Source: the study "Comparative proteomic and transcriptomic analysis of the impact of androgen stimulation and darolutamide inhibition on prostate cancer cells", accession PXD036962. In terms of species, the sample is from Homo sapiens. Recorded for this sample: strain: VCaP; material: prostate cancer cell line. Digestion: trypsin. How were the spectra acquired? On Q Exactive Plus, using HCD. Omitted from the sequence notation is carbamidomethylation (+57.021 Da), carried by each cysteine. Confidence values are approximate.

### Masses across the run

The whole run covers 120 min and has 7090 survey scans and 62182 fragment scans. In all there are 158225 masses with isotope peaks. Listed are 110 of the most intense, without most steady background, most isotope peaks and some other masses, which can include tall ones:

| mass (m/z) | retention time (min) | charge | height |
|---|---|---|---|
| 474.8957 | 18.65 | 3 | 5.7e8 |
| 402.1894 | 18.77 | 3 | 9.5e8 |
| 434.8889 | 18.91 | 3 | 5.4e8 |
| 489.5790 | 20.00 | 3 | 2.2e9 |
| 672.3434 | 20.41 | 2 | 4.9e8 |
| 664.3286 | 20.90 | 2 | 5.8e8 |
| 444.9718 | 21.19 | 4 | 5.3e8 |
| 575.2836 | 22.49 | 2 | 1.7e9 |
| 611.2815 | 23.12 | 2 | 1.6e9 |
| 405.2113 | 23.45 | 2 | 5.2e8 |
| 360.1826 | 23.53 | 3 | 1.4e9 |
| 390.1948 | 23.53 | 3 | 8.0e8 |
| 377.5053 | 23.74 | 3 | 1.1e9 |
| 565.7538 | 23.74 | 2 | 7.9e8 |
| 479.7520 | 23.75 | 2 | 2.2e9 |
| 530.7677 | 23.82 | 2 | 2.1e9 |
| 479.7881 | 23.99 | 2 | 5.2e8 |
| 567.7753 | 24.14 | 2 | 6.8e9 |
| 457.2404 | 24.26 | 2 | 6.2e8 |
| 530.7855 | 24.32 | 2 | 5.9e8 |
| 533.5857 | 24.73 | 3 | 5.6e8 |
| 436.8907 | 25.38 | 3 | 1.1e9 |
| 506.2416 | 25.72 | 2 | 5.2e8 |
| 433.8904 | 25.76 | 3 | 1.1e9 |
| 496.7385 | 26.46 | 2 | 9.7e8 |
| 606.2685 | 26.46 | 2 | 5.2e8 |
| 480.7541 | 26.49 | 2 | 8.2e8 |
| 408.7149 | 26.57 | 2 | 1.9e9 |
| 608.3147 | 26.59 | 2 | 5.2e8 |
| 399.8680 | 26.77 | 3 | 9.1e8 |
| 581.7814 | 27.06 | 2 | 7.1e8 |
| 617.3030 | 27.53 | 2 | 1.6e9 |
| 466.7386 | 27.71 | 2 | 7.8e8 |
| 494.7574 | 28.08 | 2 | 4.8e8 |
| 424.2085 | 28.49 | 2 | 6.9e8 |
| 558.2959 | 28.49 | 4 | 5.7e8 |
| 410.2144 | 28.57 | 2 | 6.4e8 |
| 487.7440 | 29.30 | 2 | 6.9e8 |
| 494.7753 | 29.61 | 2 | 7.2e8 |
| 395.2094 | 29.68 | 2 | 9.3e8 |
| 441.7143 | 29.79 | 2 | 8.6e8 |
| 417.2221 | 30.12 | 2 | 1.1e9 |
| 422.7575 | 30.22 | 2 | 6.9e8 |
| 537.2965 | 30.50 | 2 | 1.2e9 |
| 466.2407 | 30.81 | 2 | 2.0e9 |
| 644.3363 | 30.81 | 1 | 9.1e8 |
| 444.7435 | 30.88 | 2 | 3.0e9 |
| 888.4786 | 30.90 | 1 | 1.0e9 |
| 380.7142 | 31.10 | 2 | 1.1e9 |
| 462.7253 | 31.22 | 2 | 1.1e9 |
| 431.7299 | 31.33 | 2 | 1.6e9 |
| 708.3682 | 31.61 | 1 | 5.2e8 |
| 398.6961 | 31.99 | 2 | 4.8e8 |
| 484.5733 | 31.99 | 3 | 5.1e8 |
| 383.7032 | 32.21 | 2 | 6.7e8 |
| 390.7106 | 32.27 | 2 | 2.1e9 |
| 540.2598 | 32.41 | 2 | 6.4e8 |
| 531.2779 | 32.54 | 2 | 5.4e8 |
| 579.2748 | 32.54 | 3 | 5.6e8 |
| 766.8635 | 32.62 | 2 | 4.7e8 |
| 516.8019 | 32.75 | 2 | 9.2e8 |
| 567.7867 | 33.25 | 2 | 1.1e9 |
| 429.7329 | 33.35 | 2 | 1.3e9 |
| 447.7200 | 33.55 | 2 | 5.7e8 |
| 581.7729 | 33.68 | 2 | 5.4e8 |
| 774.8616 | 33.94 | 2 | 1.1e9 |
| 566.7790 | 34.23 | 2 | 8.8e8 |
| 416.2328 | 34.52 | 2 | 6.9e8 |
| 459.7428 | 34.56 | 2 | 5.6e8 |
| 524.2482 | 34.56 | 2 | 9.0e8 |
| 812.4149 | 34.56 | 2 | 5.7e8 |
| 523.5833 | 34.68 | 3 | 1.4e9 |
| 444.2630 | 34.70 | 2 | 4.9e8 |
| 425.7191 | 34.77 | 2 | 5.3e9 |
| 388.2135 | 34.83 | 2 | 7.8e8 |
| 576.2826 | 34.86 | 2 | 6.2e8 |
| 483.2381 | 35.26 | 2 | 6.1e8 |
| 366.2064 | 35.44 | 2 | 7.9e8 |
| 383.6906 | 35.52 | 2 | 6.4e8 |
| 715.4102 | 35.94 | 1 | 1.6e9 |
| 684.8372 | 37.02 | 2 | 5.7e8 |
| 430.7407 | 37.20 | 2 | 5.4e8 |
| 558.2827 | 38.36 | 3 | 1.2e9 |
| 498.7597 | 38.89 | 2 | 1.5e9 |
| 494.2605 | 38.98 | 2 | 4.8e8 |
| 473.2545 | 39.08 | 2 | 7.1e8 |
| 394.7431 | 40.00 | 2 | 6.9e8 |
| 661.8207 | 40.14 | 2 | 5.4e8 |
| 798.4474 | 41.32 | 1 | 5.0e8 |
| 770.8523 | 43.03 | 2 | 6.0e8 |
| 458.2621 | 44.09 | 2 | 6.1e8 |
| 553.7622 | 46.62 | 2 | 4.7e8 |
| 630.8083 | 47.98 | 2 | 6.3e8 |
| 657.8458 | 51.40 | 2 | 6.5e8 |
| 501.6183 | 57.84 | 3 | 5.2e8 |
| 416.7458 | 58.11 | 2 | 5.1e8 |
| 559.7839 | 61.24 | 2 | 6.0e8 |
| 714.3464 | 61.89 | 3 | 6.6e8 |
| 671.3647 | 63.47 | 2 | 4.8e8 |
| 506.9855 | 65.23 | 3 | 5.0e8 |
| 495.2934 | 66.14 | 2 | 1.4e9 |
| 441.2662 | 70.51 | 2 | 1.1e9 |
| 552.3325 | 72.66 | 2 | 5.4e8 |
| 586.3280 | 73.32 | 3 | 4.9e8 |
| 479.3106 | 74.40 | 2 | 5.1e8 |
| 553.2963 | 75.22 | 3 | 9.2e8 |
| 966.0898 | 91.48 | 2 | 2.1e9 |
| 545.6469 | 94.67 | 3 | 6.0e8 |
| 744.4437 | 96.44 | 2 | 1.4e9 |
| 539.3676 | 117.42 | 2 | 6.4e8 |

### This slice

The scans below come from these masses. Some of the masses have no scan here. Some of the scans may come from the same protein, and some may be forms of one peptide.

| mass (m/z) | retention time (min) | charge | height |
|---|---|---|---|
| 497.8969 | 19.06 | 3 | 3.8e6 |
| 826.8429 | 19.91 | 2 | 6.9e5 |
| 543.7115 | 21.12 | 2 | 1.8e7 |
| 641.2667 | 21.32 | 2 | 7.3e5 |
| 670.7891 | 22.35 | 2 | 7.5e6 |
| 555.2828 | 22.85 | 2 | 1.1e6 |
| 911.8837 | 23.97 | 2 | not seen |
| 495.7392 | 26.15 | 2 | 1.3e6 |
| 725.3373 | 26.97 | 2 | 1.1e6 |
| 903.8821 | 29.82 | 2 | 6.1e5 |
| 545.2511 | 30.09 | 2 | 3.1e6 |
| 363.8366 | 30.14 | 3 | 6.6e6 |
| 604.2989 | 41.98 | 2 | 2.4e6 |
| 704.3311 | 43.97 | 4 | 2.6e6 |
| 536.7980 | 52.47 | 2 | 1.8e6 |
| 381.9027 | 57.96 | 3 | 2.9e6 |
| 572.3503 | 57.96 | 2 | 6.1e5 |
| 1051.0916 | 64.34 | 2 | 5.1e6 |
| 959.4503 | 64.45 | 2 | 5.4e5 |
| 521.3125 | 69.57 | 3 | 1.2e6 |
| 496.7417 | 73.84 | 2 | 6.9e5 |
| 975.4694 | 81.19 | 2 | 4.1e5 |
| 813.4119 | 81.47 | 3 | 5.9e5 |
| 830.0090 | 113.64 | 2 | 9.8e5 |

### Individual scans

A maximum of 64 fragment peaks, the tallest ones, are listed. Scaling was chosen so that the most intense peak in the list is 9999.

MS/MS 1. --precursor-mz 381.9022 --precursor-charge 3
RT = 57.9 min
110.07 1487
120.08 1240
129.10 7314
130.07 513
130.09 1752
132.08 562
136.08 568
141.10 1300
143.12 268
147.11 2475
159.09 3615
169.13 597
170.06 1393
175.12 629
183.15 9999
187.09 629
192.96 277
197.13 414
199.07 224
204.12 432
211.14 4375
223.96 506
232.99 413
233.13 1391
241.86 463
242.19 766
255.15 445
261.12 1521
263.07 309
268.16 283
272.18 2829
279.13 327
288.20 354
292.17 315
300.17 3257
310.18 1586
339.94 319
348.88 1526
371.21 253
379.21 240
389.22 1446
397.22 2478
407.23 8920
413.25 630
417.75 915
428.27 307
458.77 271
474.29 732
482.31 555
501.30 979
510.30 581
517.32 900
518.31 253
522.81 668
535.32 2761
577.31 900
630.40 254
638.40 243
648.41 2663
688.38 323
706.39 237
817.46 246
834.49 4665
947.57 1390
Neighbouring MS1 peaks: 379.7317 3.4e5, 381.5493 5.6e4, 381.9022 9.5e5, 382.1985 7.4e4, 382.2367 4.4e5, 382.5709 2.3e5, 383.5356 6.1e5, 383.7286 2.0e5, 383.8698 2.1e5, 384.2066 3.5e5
Fragment matches:
147.11 y1
310.18 y2
407.23 y3
204.12 y3^2+
535.32 y4
268.16 y4^2+
648.41 y5
834.49 y6
417.75 y6^2+
947.57 y7
474.29 y7^2+
522.81 y8^2+
348.88 y8^3+
197.13 b2
129.10 y1-H2O
130.09 y1-NH3
292.17 y2-H2O
389.22 y3-H2O
517.32 y4-H2O
817.46 y6-NH3
169.13 a2
397.22 internal PLW
413.25 internal LWI
428.27 internal WIK
510.30 internal PLWI
136.08 imm(Y)
159.09 imm(W)
Peptide candidates:
1. VPLWIKPYK | very high, 99%
Source protein: Phosphatidylinositol 4-kinase beta (PI4KB, Q9UBF8)

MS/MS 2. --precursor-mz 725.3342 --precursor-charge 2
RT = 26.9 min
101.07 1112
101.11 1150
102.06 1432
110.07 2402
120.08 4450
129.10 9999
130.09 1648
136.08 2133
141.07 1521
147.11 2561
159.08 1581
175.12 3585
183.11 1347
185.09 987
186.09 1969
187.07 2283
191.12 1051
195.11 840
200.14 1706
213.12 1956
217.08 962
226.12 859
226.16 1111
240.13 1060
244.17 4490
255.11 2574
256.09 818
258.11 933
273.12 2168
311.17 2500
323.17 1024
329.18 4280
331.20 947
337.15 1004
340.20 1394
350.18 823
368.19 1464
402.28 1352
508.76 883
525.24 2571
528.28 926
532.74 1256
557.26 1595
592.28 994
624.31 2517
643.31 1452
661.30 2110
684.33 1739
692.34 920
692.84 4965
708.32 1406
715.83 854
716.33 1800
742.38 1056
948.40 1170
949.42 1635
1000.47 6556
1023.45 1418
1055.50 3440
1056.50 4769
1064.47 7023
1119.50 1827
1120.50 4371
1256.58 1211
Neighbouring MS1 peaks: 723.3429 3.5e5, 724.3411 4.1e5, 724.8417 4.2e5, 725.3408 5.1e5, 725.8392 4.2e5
Fragment matches:
175.12 y1
1064.47 y9
532.74 y9^2+
661.30 y12^2+
186.09 b2
273.12 b3
1000.47 y9-CH4SO
255.11 b3-H2O
256.09 b3-NH3
368.19 b4-H2O
101.07 a1
716.33 parent-H2O^2+
102.06 imm(E)
Peptide candidates:
1. QGSIPSTQEM[+15.9949]EAR | high, 90%
Source protein: Abscission/NoCut checkpoint regulator (ZFYVE19, Q96K21)

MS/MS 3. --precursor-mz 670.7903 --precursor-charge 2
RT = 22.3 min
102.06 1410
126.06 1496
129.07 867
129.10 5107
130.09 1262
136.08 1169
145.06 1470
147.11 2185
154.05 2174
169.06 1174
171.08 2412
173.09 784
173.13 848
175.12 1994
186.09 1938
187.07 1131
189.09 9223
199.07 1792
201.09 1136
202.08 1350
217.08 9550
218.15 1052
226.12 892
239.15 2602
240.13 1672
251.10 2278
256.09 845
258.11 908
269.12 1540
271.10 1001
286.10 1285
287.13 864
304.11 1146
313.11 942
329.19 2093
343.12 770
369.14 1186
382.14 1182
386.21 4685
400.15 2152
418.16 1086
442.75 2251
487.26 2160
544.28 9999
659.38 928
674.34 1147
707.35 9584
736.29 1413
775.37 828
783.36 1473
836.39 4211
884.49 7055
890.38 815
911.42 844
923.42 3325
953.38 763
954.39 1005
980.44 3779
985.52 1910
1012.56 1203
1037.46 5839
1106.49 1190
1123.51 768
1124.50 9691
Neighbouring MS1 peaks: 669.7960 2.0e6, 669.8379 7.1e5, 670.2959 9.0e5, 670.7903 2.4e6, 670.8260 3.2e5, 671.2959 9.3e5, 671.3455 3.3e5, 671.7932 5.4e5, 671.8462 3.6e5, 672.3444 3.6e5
Fragment matches:
175.12 y1
329.19 y3
386.21 y4
487.26 y5
544.28 y6
707.35 y7
836.39 y8
923.42 y9
980.44 y10
1037.46 y11
1124.50 y12
217.08 b2
304.11 b3
418.16 b5
1106.49 y12-H2O
199.07 b2-H2O
286.10 b3-H2O
343.12 b4-H2O
400.15 b5-H2O
189.09 a2
145.06 internal SG
202.08 internal SGG
102.06 imm(E)
136.08 imm(Y)
Peptide candidates:
1. SESGGSEYGTGPGR | very high, 99%
Source protein: Chromodomain-helicase-DNA-binding protein 3 (CHD3, Q12873)

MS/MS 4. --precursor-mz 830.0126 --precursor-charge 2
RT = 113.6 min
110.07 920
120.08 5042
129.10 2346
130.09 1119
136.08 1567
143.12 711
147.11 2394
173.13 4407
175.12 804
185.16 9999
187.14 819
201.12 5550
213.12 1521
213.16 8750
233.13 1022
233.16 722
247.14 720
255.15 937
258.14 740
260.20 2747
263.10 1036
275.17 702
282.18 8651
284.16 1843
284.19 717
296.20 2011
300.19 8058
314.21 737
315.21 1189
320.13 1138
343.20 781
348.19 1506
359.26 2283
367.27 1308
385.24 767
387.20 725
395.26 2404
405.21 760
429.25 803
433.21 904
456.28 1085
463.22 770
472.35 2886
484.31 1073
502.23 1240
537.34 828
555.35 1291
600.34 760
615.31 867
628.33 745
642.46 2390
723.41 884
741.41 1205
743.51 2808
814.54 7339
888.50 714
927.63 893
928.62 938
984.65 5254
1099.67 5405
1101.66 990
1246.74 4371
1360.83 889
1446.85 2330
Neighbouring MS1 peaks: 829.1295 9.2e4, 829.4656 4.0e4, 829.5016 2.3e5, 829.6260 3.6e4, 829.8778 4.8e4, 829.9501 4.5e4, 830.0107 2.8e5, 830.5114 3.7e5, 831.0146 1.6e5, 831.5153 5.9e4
Fragment matches:
147.11 y1
260.20 y2
359.26 y3
472.35 y4
642.46 y6
743.51 y7
814.54 y8
927.63 y9
984.65 y10
1099.67 y11
1246.74 y12
1446.85 y14
213.16 b2
300.19 b3
129.10 y1-H2O
130.09 y1-NH3
484.31 y10-NH3^2+
282.18 b3-H2O
395.26 b4-H2O
185.16 a2
173.13 internal LS-CO
201.12 internal LS
263.10 internal FD
296.20 internal LSL-H2O
314.21 internal LSL
320.13 internal FDG
343.20 internal GIAT
348.19 internal SLF
385.24 internal TGLL
433.21 internal LFDG
463.22 internal SLFD
120.08 imm(F)
Peptide candidates:
1. VLSLFDGIATGLLVLK | very high, 99%
Source protein: DNA (cytosine-5)-methyltransferase 3A (DNMT3A, Q9Y6K1)

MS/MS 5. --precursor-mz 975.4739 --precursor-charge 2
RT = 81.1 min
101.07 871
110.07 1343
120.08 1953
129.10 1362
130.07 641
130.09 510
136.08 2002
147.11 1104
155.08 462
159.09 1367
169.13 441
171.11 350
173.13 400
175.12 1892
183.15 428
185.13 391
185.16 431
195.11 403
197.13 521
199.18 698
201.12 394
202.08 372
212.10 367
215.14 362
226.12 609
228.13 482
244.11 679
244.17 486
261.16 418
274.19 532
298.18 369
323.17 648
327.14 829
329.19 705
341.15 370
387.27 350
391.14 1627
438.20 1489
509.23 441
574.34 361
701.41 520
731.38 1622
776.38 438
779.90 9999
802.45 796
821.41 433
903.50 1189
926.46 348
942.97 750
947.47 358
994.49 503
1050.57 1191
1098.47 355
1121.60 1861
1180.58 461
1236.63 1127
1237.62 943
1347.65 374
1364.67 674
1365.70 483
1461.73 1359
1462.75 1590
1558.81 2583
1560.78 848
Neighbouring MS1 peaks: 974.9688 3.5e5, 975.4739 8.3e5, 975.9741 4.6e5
Fragment matches:
175.12 y1
274.19 y2
387.27 y3
701.41 y5
802.45 y6
903.50 y7
1050.57 y8
1121.60 y9
1236.63 y10
1461.73 y12
731.38 y12^2+
1558.81 y13
779.90 y13^2+
244.11 b2
391.14 b3
1347.65 y11-NH3
327.14 b3-CH4SO
942.97 parent-CH4SO^2+
195.11 internal PP
226.12 internal PQ
323.17 internal PPQ
341.15 internal PQD
438.20 internal PPQD
509.23 internal PPQDA
101.07 imm(Q)
120.08 imm(F)
159.09 imm(W)
Peptide candidates:
1. WGM[+15.9949]PPQDAFTTQWLVR picked at isotope +1 | very high, 99%
Source protein: Chromodomain-helicase-DNA-binding protein 3 (CHD3, Q12873)

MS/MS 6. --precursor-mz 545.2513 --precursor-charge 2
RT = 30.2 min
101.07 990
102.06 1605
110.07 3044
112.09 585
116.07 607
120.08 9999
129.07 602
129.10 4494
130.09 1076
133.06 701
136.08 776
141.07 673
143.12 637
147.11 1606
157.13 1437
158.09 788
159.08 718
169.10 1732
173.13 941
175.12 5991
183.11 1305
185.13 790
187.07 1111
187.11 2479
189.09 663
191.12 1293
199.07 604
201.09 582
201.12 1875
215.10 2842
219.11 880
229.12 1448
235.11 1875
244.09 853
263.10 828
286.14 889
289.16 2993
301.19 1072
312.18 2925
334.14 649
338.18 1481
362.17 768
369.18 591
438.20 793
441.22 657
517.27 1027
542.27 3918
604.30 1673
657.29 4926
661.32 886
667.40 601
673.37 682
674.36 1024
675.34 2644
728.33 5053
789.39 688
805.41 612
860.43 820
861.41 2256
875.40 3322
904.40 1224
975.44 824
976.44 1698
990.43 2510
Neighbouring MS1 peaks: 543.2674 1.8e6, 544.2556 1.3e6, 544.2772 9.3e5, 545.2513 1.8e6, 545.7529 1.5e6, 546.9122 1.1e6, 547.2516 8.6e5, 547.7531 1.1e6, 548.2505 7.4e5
Fragment matches:
175.12 y1
312.18 y2
441.22 y3
542.27 y4
657.29 y5
728.33 y6
875.40 y7
438.20 y7^2+
990.43 y8
215.10 b2
362.17 b3
158.09 y1-NH3
187.11 a2
159.08 internal AD-CO
187.07 internal AD
191.12 internal FA-CO
219.11 internal FA
235.11 internal DF-CO
263.10 internal DF
334.14 internal DFA
102.06 imm(E)
110.07 imm(H)
112.09 imm(R-NH3)
120.08 imm(F)
Peptide candidates:
1. VDFADTEHR | very high, 99%
Source protein: RNA-binding protein 15 (RBM15, Q96T37)

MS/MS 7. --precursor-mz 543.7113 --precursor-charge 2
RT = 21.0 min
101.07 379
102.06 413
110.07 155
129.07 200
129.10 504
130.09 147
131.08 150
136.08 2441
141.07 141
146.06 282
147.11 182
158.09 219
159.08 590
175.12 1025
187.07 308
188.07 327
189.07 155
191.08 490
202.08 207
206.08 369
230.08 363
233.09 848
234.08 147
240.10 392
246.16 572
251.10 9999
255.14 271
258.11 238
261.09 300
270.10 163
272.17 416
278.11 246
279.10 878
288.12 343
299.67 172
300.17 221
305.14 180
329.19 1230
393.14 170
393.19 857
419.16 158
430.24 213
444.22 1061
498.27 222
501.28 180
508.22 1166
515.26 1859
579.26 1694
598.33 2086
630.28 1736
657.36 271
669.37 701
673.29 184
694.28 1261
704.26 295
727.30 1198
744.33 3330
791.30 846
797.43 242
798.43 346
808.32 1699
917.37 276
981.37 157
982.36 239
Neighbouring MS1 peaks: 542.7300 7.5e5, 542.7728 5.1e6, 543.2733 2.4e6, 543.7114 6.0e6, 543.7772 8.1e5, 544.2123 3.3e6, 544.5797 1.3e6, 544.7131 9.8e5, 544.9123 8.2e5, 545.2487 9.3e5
Fragment matches:
175.12 y1
246.16 y2
393.19 y3
508.22 y4
579.26 y5
694.28 y6
808.32 y7
279.10 b2
393.14 b3
158.09 y1-NH3
329.19 y3-CH4SO
444.22 y4-CH4SO
515.26 y5-CH4SO
630.28 y6-CH4SO
744.33 y7-CH4SO
791.30 y7-NH3
261.09 b2-H2O
251.10 a2
159.08 internal DA-CO
187.07 internal DA
202.08 internal ND-CO
230.08 internal ND
278.11 internal YN
136.08 imm(Y)
Peptide candidates:
1. DYNDADM[+15.9949]AR | very high, 99%
Source protein: LRP chaperone MESD (MESD, Q14696)

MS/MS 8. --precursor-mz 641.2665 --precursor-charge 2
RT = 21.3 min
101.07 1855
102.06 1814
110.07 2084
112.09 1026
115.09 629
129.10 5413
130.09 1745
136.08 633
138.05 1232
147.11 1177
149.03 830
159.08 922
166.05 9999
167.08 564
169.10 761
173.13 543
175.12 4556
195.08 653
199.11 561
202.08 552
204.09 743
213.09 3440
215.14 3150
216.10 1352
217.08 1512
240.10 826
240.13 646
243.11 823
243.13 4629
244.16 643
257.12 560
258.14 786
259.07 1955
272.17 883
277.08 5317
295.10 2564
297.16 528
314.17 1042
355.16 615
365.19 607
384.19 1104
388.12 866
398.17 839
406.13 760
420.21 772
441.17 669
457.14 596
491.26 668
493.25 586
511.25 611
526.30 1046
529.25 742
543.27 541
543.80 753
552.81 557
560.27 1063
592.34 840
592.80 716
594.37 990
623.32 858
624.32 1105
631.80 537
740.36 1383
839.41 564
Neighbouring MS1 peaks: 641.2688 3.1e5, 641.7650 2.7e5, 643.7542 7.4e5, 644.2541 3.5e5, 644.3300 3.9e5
Fragment matches:
166.05 y1
295.10 y2
243.13 b2
314.17 b3
277.08 y2-H2O
406.13 y3-H2O
511.25 b5-H2O
215.14 a2
101.07 imm(Q)
102.06 imm(E)
Peptide candidates:
1. LEASQQNSEEM[+15.9949] | very high, 99%
Source protein: B-cell CLL/lymphoma 7 protein family member A (BCL7A, Q4VC05)

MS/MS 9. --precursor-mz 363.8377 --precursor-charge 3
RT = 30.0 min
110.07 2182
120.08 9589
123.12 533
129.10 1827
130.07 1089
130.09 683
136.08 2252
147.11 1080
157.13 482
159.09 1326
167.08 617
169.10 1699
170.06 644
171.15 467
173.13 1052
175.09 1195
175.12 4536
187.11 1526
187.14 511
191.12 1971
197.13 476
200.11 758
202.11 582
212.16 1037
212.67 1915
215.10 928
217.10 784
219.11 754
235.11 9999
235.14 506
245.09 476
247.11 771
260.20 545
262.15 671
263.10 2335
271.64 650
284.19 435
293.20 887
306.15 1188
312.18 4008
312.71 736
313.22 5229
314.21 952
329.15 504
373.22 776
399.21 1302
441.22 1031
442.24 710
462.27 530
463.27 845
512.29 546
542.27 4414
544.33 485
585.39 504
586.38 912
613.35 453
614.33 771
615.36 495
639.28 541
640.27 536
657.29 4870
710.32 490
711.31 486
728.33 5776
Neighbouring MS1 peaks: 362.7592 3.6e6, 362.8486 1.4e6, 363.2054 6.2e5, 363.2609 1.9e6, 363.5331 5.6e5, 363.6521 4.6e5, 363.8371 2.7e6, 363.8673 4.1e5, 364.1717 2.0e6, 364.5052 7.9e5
Same neutral mass as scan 6, at another charge and at about the same time. Shared peaks include that scan's b2, y1, y2, y3, y4, y5 and y6.
Fragment matches:
175.12 y1
312.18 y2
441.22 y3
542.27 y4
271.64 y4^2+
657.29 y5
329.15 y5^2+
728.33 y6
215.10 b2
639.28 y5-H2O
640.27 y5-NH3
710.32 y6-H2O
187.11 a2
191.12 internal FA-CO
219.11 internal FA
235.11 internal DF-CO
263.10 internal DF
110.07 imm(H)
120.08 imm(F)
Peptide candidates:
1. VDFADTEHR | very high, 99%
Source protein: RNA-binding protein 15 (RBM15, Q96T37)

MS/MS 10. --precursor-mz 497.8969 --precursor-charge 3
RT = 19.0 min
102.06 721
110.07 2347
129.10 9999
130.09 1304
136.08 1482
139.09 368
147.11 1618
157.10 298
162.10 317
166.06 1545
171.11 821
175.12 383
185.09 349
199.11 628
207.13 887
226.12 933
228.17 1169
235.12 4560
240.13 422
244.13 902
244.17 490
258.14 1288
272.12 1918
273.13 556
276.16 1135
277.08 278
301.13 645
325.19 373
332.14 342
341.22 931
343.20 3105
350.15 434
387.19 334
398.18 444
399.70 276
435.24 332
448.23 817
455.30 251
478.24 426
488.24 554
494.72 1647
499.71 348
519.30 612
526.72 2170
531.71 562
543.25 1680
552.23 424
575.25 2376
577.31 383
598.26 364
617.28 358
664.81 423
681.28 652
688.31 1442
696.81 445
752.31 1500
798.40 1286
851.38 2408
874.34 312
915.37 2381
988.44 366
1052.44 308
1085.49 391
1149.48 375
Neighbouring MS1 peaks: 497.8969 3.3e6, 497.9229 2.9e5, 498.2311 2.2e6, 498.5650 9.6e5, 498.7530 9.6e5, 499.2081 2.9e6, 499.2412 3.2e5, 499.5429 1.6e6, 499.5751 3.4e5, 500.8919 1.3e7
Fragment matches:
147.11 y1
276.16 y2
552.23 y4
681.28 y5
752.31 y6
915.37 y7
1052.44 y8
526.72 y8^2+
1149.48 y9
575.25 y9^2+
696.81 y11^2+
228.17 b2
343.20 b3
577.31 b5
129.10 y1-H2O
130.09 y1-NH3
258.14 y2-H2O
387.19 y3-H2O
488.24 y4-CH4SO
617.28 y5-CH4SO
332.14 y5-H2O^2+
688.31 y6-CH4SO
851.38 y7-CH4SO
988.44 y8-CH4SO
494.72 y8-CH4SO^2+
1085.49 y9-CH4SO
543.25 y9-CH4SO^2+
664.81 y11-CH4SO^2+
325.19 b3-H2O
350.15 internal DPH
398.18 internal PHY
478.24 internal KDPH
598.26 internal PHYAE
102.06 imm(E)
110.07 imm(H)
136.08 imm(Y)
Peptide candidates:
1. VKDPHYAEM[+15.9949]EEK | very high, 99%
Source protein: Chromodomain-helicase-DNA-binding protein 3 (CHD3, Q12873)

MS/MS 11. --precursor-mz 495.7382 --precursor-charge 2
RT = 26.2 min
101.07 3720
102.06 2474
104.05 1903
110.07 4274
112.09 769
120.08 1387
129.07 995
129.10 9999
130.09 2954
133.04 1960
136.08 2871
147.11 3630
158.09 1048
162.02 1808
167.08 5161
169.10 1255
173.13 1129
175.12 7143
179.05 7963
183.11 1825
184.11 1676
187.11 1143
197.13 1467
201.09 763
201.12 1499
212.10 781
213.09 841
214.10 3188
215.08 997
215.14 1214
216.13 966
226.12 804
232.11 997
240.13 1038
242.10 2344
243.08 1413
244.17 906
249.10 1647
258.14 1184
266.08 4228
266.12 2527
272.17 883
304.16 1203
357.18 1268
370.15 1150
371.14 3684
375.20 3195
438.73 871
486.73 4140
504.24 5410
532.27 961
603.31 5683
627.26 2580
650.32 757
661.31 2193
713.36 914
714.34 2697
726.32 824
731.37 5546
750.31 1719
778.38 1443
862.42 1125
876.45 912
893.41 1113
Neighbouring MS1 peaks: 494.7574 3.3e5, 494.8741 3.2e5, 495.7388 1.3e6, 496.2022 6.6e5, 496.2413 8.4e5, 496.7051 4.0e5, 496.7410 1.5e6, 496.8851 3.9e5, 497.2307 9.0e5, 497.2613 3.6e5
Fragment matches:
175.12 y1
304.16 y2
375.20 y3
504.24 y4
603.31 y5
731.37 y6
862.42 y7
158.09 y1-NH3
713.36 y6-H2O
714.34 y6-NH3
357.18 y6-H2O^2+
242.10 b2-H2O
243.08 b2-NH3
370.15 b3-H2O
371.14 b3-NH3
101.07 a1
232.11 a2
486.73 parent-H2O^2+
102.06 imm(E)
104.05 imm(M)
112.09 imm(R-NH3)
Peptide candidates:
1. QMQVEAER | very high, 99%
Source protein: Stomatin-like protein 2, mitochondrial (STOML2, Q9UJZ1)

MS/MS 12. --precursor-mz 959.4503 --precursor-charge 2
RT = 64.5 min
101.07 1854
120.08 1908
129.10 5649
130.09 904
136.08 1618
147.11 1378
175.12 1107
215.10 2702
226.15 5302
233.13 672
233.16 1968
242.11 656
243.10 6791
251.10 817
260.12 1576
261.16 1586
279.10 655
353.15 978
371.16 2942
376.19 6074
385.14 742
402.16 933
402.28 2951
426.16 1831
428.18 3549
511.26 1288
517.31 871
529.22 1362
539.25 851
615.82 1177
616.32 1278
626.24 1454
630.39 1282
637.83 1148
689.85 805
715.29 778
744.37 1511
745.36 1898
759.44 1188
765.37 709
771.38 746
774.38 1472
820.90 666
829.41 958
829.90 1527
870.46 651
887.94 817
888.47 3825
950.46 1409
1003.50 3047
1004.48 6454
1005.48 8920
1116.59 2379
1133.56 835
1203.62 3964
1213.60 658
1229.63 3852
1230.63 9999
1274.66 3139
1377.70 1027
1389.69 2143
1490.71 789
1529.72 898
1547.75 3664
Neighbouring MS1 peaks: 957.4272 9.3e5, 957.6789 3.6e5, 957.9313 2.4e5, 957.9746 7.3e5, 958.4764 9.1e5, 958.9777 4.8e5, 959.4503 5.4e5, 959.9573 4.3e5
Fragment matches:
147.11 y1
402.28 y3
517.31 y4
630.39 y5
759.44 y6
888.47 y7
1003.50 y8
1116.59 y9
1203.62 y10
1274.66 y11
637.83 y11^2+
1389.69 y12
1547.75 y14
774.38 y14^2+
887.94 y16^2+
243.10 b2
371.16 b3
428.18 b4
529.22 b5
715.29 b7
129.10 y1-H2O
130.09 y1-NH3
870.46 y7-H2O
765.37 y14-H2O^2+
829.41 y15-H2O^2+
829.90 y15-NH3^2+
353.15 b3-H2O
626.24 b6-H2O
215.10 a2
950.46 parent-H2O^2+
402.16 internal QGTD
101.07 imm(Q)
Peptide candidates:
1. [+27.9949]-DVQGTDASLDEELDRVK | high, 90%
Source protein: Stomatin-like protein 2, mitochondrial (STOML2, Q9UJZ1)

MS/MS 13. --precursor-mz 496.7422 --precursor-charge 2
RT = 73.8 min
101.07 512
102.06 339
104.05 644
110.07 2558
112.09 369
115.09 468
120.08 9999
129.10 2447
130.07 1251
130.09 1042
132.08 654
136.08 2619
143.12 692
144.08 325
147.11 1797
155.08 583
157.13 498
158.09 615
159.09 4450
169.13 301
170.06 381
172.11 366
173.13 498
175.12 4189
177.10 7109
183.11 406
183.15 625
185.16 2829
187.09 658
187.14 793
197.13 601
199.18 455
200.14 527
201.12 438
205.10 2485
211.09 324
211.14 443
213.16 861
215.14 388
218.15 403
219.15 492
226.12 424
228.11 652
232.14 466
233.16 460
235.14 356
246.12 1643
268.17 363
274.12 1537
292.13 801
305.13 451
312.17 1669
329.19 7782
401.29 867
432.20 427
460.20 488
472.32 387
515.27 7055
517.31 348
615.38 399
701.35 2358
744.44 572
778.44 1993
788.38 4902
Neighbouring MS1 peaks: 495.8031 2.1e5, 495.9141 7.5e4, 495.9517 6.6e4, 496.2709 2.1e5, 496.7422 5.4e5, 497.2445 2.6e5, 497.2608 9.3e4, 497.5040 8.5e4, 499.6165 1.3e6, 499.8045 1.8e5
Fragment matches:
175.12 y1
232.14 y2
329.19 y3
515.27 y4
701.35 y5
788.38 y6
205.10 b2
292.13 b3
158.09 y1-NH3
312.17 y3-NH3
187.09 b2-H2O
274.12 b3-H2O
460.20 b4-H2O
177.10 a2
155.08 internal PG
112.09 imm(R-NH3)
120.08 imm(F)
159.09 imm(W)
Peptide candidates:
1. GFSWWPGR | very high, 99%
Source protein: DNA (cytosine-5)-methyltransferase 3A (DNMT3A, Q9Y6K1)

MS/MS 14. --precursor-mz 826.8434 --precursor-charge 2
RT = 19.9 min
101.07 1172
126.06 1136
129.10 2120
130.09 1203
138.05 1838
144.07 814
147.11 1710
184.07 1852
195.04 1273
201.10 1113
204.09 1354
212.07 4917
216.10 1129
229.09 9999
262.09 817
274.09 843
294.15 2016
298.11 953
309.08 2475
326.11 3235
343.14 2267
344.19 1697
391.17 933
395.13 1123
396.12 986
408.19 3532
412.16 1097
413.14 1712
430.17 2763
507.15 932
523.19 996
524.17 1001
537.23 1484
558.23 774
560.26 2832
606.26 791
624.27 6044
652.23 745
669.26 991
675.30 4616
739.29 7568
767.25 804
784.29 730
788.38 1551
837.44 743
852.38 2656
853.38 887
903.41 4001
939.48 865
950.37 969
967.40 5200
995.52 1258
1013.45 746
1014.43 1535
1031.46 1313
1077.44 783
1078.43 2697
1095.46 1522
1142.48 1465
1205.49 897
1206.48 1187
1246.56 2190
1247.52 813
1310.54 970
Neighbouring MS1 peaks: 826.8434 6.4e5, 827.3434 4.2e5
Fragment matches:
147.11 y1
294.15 y2
408.19 y3
537.23 y4
624.27 y5
739.29 y6
852.38 y7
967.40 y8
1095.46 y9
1310.54 y11
229.09 b2
343.14 b3
430.17 b4
558.23 b5
129.10 y1-H2O
130.09 y1-NH3
344.19 y3-CH4SO
391.17 y3-NH3
560.26 y5-CH4SO
606.26 y5-H2O
675.30 y6-CH4SO
788.38 y7-CH4SO
903.41 y8-CH4SO
950.37 y8-NH3
1031.46 y9-CH4SO
1077.44 y9-H2O
1078.43 y9-NH3
1206.48 y10-NH3
212.07 b2-NH3
326.11 b3-NH3
412.16 b4-H2O
413.14 b4-NH3
669.26 b6-NH3
784.29 b7-NH3
201.10 a2
216.10 internal SQ
262.09 internal NM[+15.9949]
101.07 imm(Q)
Peptide candidates:
1. NNNSQQDIDSENM[+15.9949]K | very high, 99%
Source protein: Biorientation of chromosomes in cell division protein 1-like 1 (BOD1L1, Q8NFC6)

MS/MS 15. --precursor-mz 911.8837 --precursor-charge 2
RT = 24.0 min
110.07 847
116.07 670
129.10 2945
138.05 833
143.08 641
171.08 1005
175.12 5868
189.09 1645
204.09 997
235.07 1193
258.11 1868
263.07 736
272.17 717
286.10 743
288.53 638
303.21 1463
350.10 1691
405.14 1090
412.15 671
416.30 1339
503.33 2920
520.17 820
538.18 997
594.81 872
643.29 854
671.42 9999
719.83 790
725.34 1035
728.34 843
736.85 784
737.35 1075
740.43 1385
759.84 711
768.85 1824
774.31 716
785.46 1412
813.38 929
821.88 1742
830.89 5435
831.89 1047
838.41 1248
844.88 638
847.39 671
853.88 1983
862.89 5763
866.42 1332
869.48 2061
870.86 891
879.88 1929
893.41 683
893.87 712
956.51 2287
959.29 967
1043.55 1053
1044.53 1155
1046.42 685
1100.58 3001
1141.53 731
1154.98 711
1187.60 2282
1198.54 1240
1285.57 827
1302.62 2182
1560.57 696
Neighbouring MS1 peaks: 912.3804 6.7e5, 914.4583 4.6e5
Fragment matches:
175.12 y1
303.21 y2
416.30 y3
503.33 y4
671.42 y6
838.41 y7
1141.53 y10
1198.54 y11
1285.57 y12
643.29 y12^2+
189.09 b2
538.18 b5
740.43 y7-H3PO4
869.48 y8-H3PO4
956.51 y9-H3PO4
1043.55 y10-H3PO4
1100.58 y11-H3PO4
1187.60 y12-H3PO4
1302.62 y13-H3PO4
725.34 y14-H3PO4^2+
768.85 y15-H3PO4^2+
171.08 b2-H2O
258.11 b3-H2O
405.14 b4-H2O
520.17 b5-H2O
862.89 parent-H3PO4^2+
879.88 parent-CH4SO^2+
235.07 internal SM[+15.9949]
263.07 internal M[+15.9949]D
350.10 internal SM[+15.9949]D
Peptide candidates:
1. STSM[+15.9949]DSGSSES[+79.9663]PASLKR | very high, 99%
Source protein: Intersectin-1 (ITSN1, Q15811)

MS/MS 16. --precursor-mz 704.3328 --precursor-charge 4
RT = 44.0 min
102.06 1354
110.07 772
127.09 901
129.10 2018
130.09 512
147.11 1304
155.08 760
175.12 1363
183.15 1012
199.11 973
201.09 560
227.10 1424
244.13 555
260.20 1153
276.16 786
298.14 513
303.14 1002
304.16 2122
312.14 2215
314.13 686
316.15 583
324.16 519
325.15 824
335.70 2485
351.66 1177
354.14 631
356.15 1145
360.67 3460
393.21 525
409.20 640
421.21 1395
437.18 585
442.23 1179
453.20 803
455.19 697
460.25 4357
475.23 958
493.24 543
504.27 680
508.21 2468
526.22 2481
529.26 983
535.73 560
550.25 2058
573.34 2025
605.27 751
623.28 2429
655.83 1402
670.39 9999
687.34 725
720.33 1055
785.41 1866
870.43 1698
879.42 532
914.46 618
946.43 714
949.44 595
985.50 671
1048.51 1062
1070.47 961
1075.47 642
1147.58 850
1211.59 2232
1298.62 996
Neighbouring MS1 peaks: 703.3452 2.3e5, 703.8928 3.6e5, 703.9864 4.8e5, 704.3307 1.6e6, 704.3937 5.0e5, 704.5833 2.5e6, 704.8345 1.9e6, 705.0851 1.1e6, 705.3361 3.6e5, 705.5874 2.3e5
Fragment matches:
175.12 y1
304.16 y2
460.25 y4
573.34 y5
670.39 y6
335.70 y6^2+
785.41 y7
393.21 y7^2+
914.46 y8
985.50 y9
1211.59 y11
1298.62 y12
870.43 y16^2+
354.14 b3
455.19 b4
526.22 b5
623.28 b6
312.14 b6^2+
720.33 b7
360.67 b7^2+
409.20 b8^2+
946.43 b9
1075.47 b10
437.18 b4-H2O
508.21 b5-H2O
605.27 b6-H2O
303.14 b6-H2O^2+
351.66 b7-H2O^2+
199.11 internal PT
201.09 internal EA
227.10 internal PE
244.13 internal DK
298.14 internal PEA
314.13 internal PTD
324.16 internal PPE
356.15 internal PEE
421.21 internal PPPE
442.23 internal PTDK
453.20 internal PPEE
529.26 internal PTDKS
550.25 internal PPPEE
102.06 imm(E)
110.07 imm(H)
Peptide candidates:
1. SEHTAPPPEEPTDKSPEAEDPLGVER | very high, 99%
Source protein: Zinc finger protein 512B (ZNF512B, Q96KM6)

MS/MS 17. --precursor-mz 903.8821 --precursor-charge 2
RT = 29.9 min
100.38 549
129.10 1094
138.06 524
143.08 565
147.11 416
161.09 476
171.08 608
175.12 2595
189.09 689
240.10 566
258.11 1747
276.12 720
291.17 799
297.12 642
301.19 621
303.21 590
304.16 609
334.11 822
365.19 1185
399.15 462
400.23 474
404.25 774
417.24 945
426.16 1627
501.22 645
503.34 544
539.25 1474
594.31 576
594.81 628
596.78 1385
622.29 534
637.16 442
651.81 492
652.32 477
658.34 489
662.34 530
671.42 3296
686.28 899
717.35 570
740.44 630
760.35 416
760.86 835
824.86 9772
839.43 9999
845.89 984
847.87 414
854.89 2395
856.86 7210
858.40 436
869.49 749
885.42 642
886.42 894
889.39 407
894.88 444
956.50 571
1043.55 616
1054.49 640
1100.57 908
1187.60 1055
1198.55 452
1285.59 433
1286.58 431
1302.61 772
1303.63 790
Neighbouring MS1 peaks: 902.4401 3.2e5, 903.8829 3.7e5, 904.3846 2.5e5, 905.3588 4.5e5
Relative to scan 15, this peptide measures about 16.00 Da lighter. The peaks in common include scan 15's b2, y1, y2, y4, y6, y11 and y12.
Fragment matches:
175.12 y1
303.21 y2
503.34 y4
671.42 y6
1054.49 y9
1198.55 y11
1285.59 y12
189.09 b2
276.12 b3
740.44 y7-H3PO4
869.49 y8-H3PO4
956.50 y9-H3PO4
1043.55 y10-H3PO4
1100.57 y11-H3PO4
1187.60 y12-H3PO4
594.31 y12-H3PO4^2+
1302.61 y13-H3PO4
651.81 y13-H3PO4^2+
717.35 y14-H3PO4^2+
760.86 y15-H3PO4^2+
171.08 b2-H2O
258.11 b3-H2O
161.09 a2
854.89 parent-H3PO4^2+
894.88 parent-H2O^2+
334.11 internal SMD
594.81 y12-H3PO4^2+ iso1
Peptide candidates:
1. STSMDSGSSES[+79.9663]PASLKR | very high, 98%
Source protein: Intersectin-1 (ITSN1, Q15811)

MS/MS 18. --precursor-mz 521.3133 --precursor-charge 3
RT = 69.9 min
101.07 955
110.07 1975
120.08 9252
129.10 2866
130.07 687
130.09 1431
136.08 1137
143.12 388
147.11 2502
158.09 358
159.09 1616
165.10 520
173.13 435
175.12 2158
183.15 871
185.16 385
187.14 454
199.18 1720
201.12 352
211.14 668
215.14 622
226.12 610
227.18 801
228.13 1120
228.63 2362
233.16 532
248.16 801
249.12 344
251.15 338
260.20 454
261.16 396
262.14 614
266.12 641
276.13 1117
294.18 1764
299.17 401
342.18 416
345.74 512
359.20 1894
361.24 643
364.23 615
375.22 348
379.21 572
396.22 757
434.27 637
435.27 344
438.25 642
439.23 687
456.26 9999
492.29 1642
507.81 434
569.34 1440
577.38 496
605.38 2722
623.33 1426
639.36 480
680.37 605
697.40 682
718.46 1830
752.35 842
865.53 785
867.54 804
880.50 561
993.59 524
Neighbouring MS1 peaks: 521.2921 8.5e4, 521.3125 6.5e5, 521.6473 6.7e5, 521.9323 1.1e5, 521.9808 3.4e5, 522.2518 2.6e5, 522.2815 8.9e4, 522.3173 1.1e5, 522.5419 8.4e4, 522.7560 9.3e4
Fragment matches:
175.12 y1
359.20 y3
456.26 y4
228.63 y4^2+
569.34 y5
697.40 y6
227.18 b2
364.23 b3
492.29 b4
605.38 b5
718.46 b6
865.53 b7
993.59 b8
158.09 y1-NH3
342.18 y3-NH3
438.25 y4-H2O
439.23 y4-NH3
680.37 y6-NH3
199.18 a2
577.38 a5
183.15 internal IP-CO
211.14 internal IP
233.16 internal IF-CO
251.15 internal LH
261.16 internal IF
266.12 internal HQ
276.13 internal FQ
379.21 internal LHQ
101.07 imm(Q)
110.07 imm(H)
120.08 imm(F)
Peptide candidates:
1. LLHQLIFQIPPSR | very high, 99%
Source protein: Acidic fibroblast growth factor intracellular-binding protein (FIBP, O43427)

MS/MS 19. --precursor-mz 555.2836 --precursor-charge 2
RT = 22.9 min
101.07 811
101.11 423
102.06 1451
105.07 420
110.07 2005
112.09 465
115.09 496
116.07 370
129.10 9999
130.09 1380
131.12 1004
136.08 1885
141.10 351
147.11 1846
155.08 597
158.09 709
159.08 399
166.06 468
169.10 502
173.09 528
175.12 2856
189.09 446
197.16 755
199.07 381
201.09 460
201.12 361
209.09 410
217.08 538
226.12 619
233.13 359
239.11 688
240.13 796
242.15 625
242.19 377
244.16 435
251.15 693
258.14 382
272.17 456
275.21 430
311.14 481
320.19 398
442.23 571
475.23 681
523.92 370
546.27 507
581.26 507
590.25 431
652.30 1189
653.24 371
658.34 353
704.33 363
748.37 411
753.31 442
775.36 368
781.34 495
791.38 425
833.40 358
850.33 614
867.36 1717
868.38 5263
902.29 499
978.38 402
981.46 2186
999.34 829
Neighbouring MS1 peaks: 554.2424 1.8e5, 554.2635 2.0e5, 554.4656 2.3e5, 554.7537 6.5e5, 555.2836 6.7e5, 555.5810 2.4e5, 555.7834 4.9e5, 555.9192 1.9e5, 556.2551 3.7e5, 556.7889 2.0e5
Fragment matches:
175.12 y1
581.26 y4
652.30 y5
781.34 y6
868.38 y7
981.46 y8
242.19 b2
158.09 y1-NH3
101.11 a1
102.06 imm(E)
112.09 imm(R-NH3)
136.08 imm(Y)
Peptide candidates:
1. KLSEAYNER | very high, 99%
Source protein: O-phosphoseryl-tRNA(Sec) selenium transferase (SEPSECS, Q9HD40)
Likely co-fragmented peptide: LQNYDENGR, charge 2, m/z 554.76; its peaks: b2 242.15, y4 475.23, y5 590.25, y6 753.31, y7 867.36

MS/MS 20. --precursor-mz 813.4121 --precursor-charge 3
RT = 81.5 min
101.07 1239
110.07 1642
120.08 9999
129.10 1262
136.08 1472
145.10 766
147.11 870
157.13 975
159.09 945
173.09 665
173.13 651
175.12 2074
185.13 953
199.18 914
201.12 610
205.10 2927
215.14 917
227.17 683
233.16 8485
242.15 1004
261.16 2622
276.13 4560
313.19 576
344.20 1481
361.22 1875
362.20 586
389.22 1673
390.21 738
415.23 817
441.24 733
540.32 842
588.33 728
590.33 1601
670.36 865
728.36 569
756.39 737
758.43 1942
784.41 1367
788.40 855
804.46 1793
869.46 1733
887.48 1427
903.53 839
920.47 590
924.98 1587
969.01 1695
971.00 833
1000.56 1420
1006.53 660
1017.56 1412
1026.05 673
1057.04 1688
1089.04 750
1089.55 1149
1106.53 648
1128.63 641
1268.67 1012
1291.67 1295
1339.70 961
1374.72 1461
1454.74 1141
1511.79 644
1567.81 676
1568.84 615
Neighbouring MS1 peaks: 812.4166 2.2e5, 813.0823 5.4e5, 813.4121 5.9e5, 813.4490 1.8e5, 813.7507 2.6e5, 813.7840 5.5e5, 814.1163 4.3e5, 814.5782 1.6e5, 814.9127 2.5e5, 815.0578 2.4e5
Fragment matches:
175.12 y1
588.33 y4
758.43 y6
887.48 y7
1000.56 y8
1128.63 y9
1291.67 y10
788.40 y12^2+
1089.04 y19^2+
261.16 b2
362.20 b3
869.46 y7-H2O
1374.72 y11-CH4SO
756.39 y12-CH4SO^2+
1057.04 y19-CH4SO^2+
344.20 b3-H2O
415.23 b4-H2O
233.16 a2
145.10 internal TA-CO
173.09 internal TA
215.14 internal IT
242.15 internal QL
101.07 imm(Q)
110.07 imm(H)
120.08 imm(F)
136.08 imm(Y)
159.09 imm(W)
1089.55 y19^2+ iso1
Peptide candidates:
1. FITATGGTLHM[+15.9949]YQLEGLNWLR picked at isotope +1 | very high, 99%
Source protein: Chromodomain-helicase-DNA-binding protein 3 (CHD3, Q12873)

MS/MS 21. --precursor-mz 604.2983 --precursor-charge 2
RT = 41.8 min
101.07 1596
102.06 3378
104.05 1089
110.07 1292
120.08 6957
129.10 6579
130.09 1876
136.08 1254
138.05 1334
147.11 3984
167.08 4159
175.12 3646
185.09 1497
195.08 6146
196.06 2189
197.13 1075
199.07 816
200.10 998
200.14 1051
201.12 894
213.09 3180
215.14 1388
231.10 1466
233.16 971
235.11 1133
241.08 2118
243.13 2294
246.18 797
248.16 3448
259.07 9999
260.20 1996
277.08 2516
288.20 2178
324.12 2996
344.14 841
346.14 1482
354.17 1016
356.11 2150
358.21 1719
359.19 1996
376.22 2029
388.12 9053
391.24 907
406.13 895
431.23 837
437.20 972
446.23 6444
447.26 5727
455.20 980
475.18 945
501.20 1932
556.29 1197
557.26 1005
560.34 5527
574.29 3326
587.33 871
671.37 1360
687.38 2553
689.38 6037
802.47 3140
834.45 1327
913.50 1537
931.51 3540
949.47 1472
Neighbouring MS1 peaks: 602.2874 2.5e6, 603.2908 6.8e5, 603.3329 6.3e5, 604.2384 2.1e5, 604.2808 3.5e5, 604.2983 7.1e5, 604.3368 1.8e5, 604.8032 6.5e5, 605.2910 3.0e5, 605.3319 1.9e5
Fragment matches:
147.11 y1
248.16 y2
376.22 y3
447.26 y4
560.34 y5
689.38 y6
802.47 y7
931.51 y8
277.08 b2
406.13 b3
129.10 y1-H2O
130.09 y1-NH3
358.21 y3-H2O
359.19 y3-NH3
671.37 y6-H2O
913.50 y8-H2O
213.09 b2-CH4SO
259.07 b2-H2O
388.12 b3-H2O
501.20 b4-H2O
102.06 a1
200.10 internal AQ
215.14 internal EL-CO
243.13 internal EL
101.07 imm(Q)
104.05 imm(M)
Peptide candidates:
1. EM[+15.9949]ELELAQTK | very high, 99%
Source protein: Rab GTPase-activating protein 1 (RABGAP1, Q9Y3P9) (or a close relative)
Likely co-fragmented peptide: EEDFIQPSSR, charge 2, m/z 604.28; its peaks: y1 175.12, y4 446.23, y5 574.29, y6 687.38, y7 834.45, y8 949.47

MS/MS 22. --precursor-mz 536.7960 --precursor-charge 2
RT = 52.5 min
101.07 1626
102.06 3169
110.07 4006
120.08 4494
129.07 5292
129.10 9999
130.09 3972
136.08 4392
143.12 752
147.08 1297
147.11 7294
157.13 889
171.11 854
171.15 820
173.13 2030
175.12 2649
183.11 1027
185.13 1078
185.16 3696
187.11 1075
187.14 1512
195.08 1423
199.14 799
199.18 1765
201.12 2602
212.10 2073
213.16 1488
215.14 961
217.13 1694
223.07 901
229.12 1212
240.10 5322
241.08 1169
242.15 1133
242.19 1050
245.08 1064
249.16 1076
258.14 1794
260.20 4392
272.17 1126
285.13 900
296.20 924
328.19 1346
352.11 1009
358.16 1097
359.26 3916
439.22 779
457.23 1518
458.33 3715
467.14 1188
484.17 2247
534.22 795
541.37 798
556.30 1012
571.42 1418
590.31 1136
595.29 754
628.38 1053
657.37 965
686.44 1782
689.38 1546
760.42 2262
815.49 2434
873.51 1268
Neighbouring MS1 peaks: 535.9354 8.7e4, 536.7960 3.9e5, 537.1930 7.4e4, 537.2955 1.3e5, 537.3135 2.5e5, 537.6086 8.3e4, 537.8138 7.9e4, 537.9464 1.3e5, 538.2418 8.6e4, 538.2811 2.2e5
Fragment matches:
147.11 y1
260.20 y2
359.26 y3
458.33 y4
571.42 y5
686.44 y6
815.49 y7
129.10 y1-H2O
130.09 y1-NH3
242.19 y2-H2O
240.10 b2-H2O
241.08 b2-NH3
484.17 b4-H2O
102.06 a1
328.19 internal DIV
358.16 internal EDI
457.23 internal EDIV
101.07 imm(Q)
Peptide candidates:
1. EQEDIVVLK | very high, 99%
Source protein: Intersectin-1 (ITSN1, Q15811)

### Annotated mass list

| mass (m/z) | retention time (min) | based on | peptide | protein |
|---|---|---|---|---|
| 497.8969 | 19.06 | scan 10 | VKDPHYAEM[+15.9949]EEK | CHD3 |
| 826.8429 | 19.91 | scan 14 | NNNSQQDIDSENM[+15.9949]K | BOD1L1 |
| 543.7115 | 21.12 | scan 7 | DYNDADM[+15.9949]AR | MESD |
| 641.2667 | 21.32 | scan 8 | LEASQQNSEEM[+15.9949] | BCL7A |
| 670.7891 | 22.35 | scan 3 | SESGGSEYGTGPGR | CHD3 |
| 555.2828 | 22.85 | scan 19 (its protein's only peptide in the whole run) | KLSEAYNER | SEPSECS (rests on one peptide) |
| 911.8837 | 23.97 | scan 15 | STSM[+15.9949]DSGSSES[+79.9663]PASLKR | ITSN1 |
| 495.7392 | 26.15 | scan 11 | QMQVEAER | STOML2 |
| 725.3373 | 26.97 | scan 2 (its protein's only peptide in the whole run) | QGSIPSTQEM[+15.9949]EAR | ZFYVE19 (rests on one peptide) |
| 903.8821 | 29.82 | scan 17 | STSMDSGSSES[+79.9663]PASLKR | ITSN1 |
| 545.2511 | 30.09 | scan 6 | VDFADTEHR | RBM15 |
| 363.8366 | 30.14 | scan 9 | VDFADTEHR | RBM15 |
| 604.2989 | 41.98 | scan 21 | EM[+15.9949]ELELAQTK | RABGAP1 (or a close relative) |
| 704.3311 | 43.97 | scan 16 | SEHTAPPPEEPTDKSPEAEDPLGVER | ZNF512B |
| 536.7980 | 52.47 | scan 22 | EQEDIVVLK | ITSN1 |
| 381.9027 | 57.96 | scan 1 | VPLWIKPYK | PI4KB |
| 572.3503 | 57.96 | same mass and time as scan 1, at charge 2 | VPLWIKPYK | PI4KB |
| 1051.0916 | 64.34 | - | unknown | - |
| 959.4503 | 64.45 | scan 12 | [+27.9949]-DVQGTDASLDEELDRVK | STOML2 |
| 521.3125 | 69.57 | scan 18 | LLHQLIFQIPPSR | FIBP |
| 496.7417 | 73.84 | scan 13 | GFSWWPGR | DNMT3A |
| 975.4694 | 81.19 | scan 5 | WGM[+15.9949]PPQDAFTTQWLVR picked at isotope +1 | CHD3 |
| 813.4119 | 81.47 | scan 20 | FITATGGTLHM[+15.9949]YQLEGLNWLR picked at isotope +1 | CHD3 |
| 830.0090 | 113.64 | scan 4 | VLSLFDGIATGLLVLK | DNMT3A |

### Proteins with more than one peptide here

- Scans 3, 5, 10 and 20: 4 peptides of Chromodomain-helicase-DNA-binding protein 3 (CHD3, Q12873). These scans cover residues 88-101, 609-620, 728-748 and 1427-1442 of its 2000 residues.
- Scans 4 and 13: 2 peptides of DNA (cytosine-5)-methyltransferase 3A (DNMT3A, Q9Y6K1). These scans cover residues 302-309 and 636-651 of its 912 residues.
- Scans 11 and 12: 2 peptides of Stomatin-like protein 2, mitochondrial (STOML2, Q9UJZ1). These scans cover residues 191-198 and 338-354 of its 356 residues.
- Scans 15, 17 and 22: 2 peptides of Intersectin-1 (ITSN1, Q15811). These scans cover residues 464-472 and 976-992 of its 1721 residues.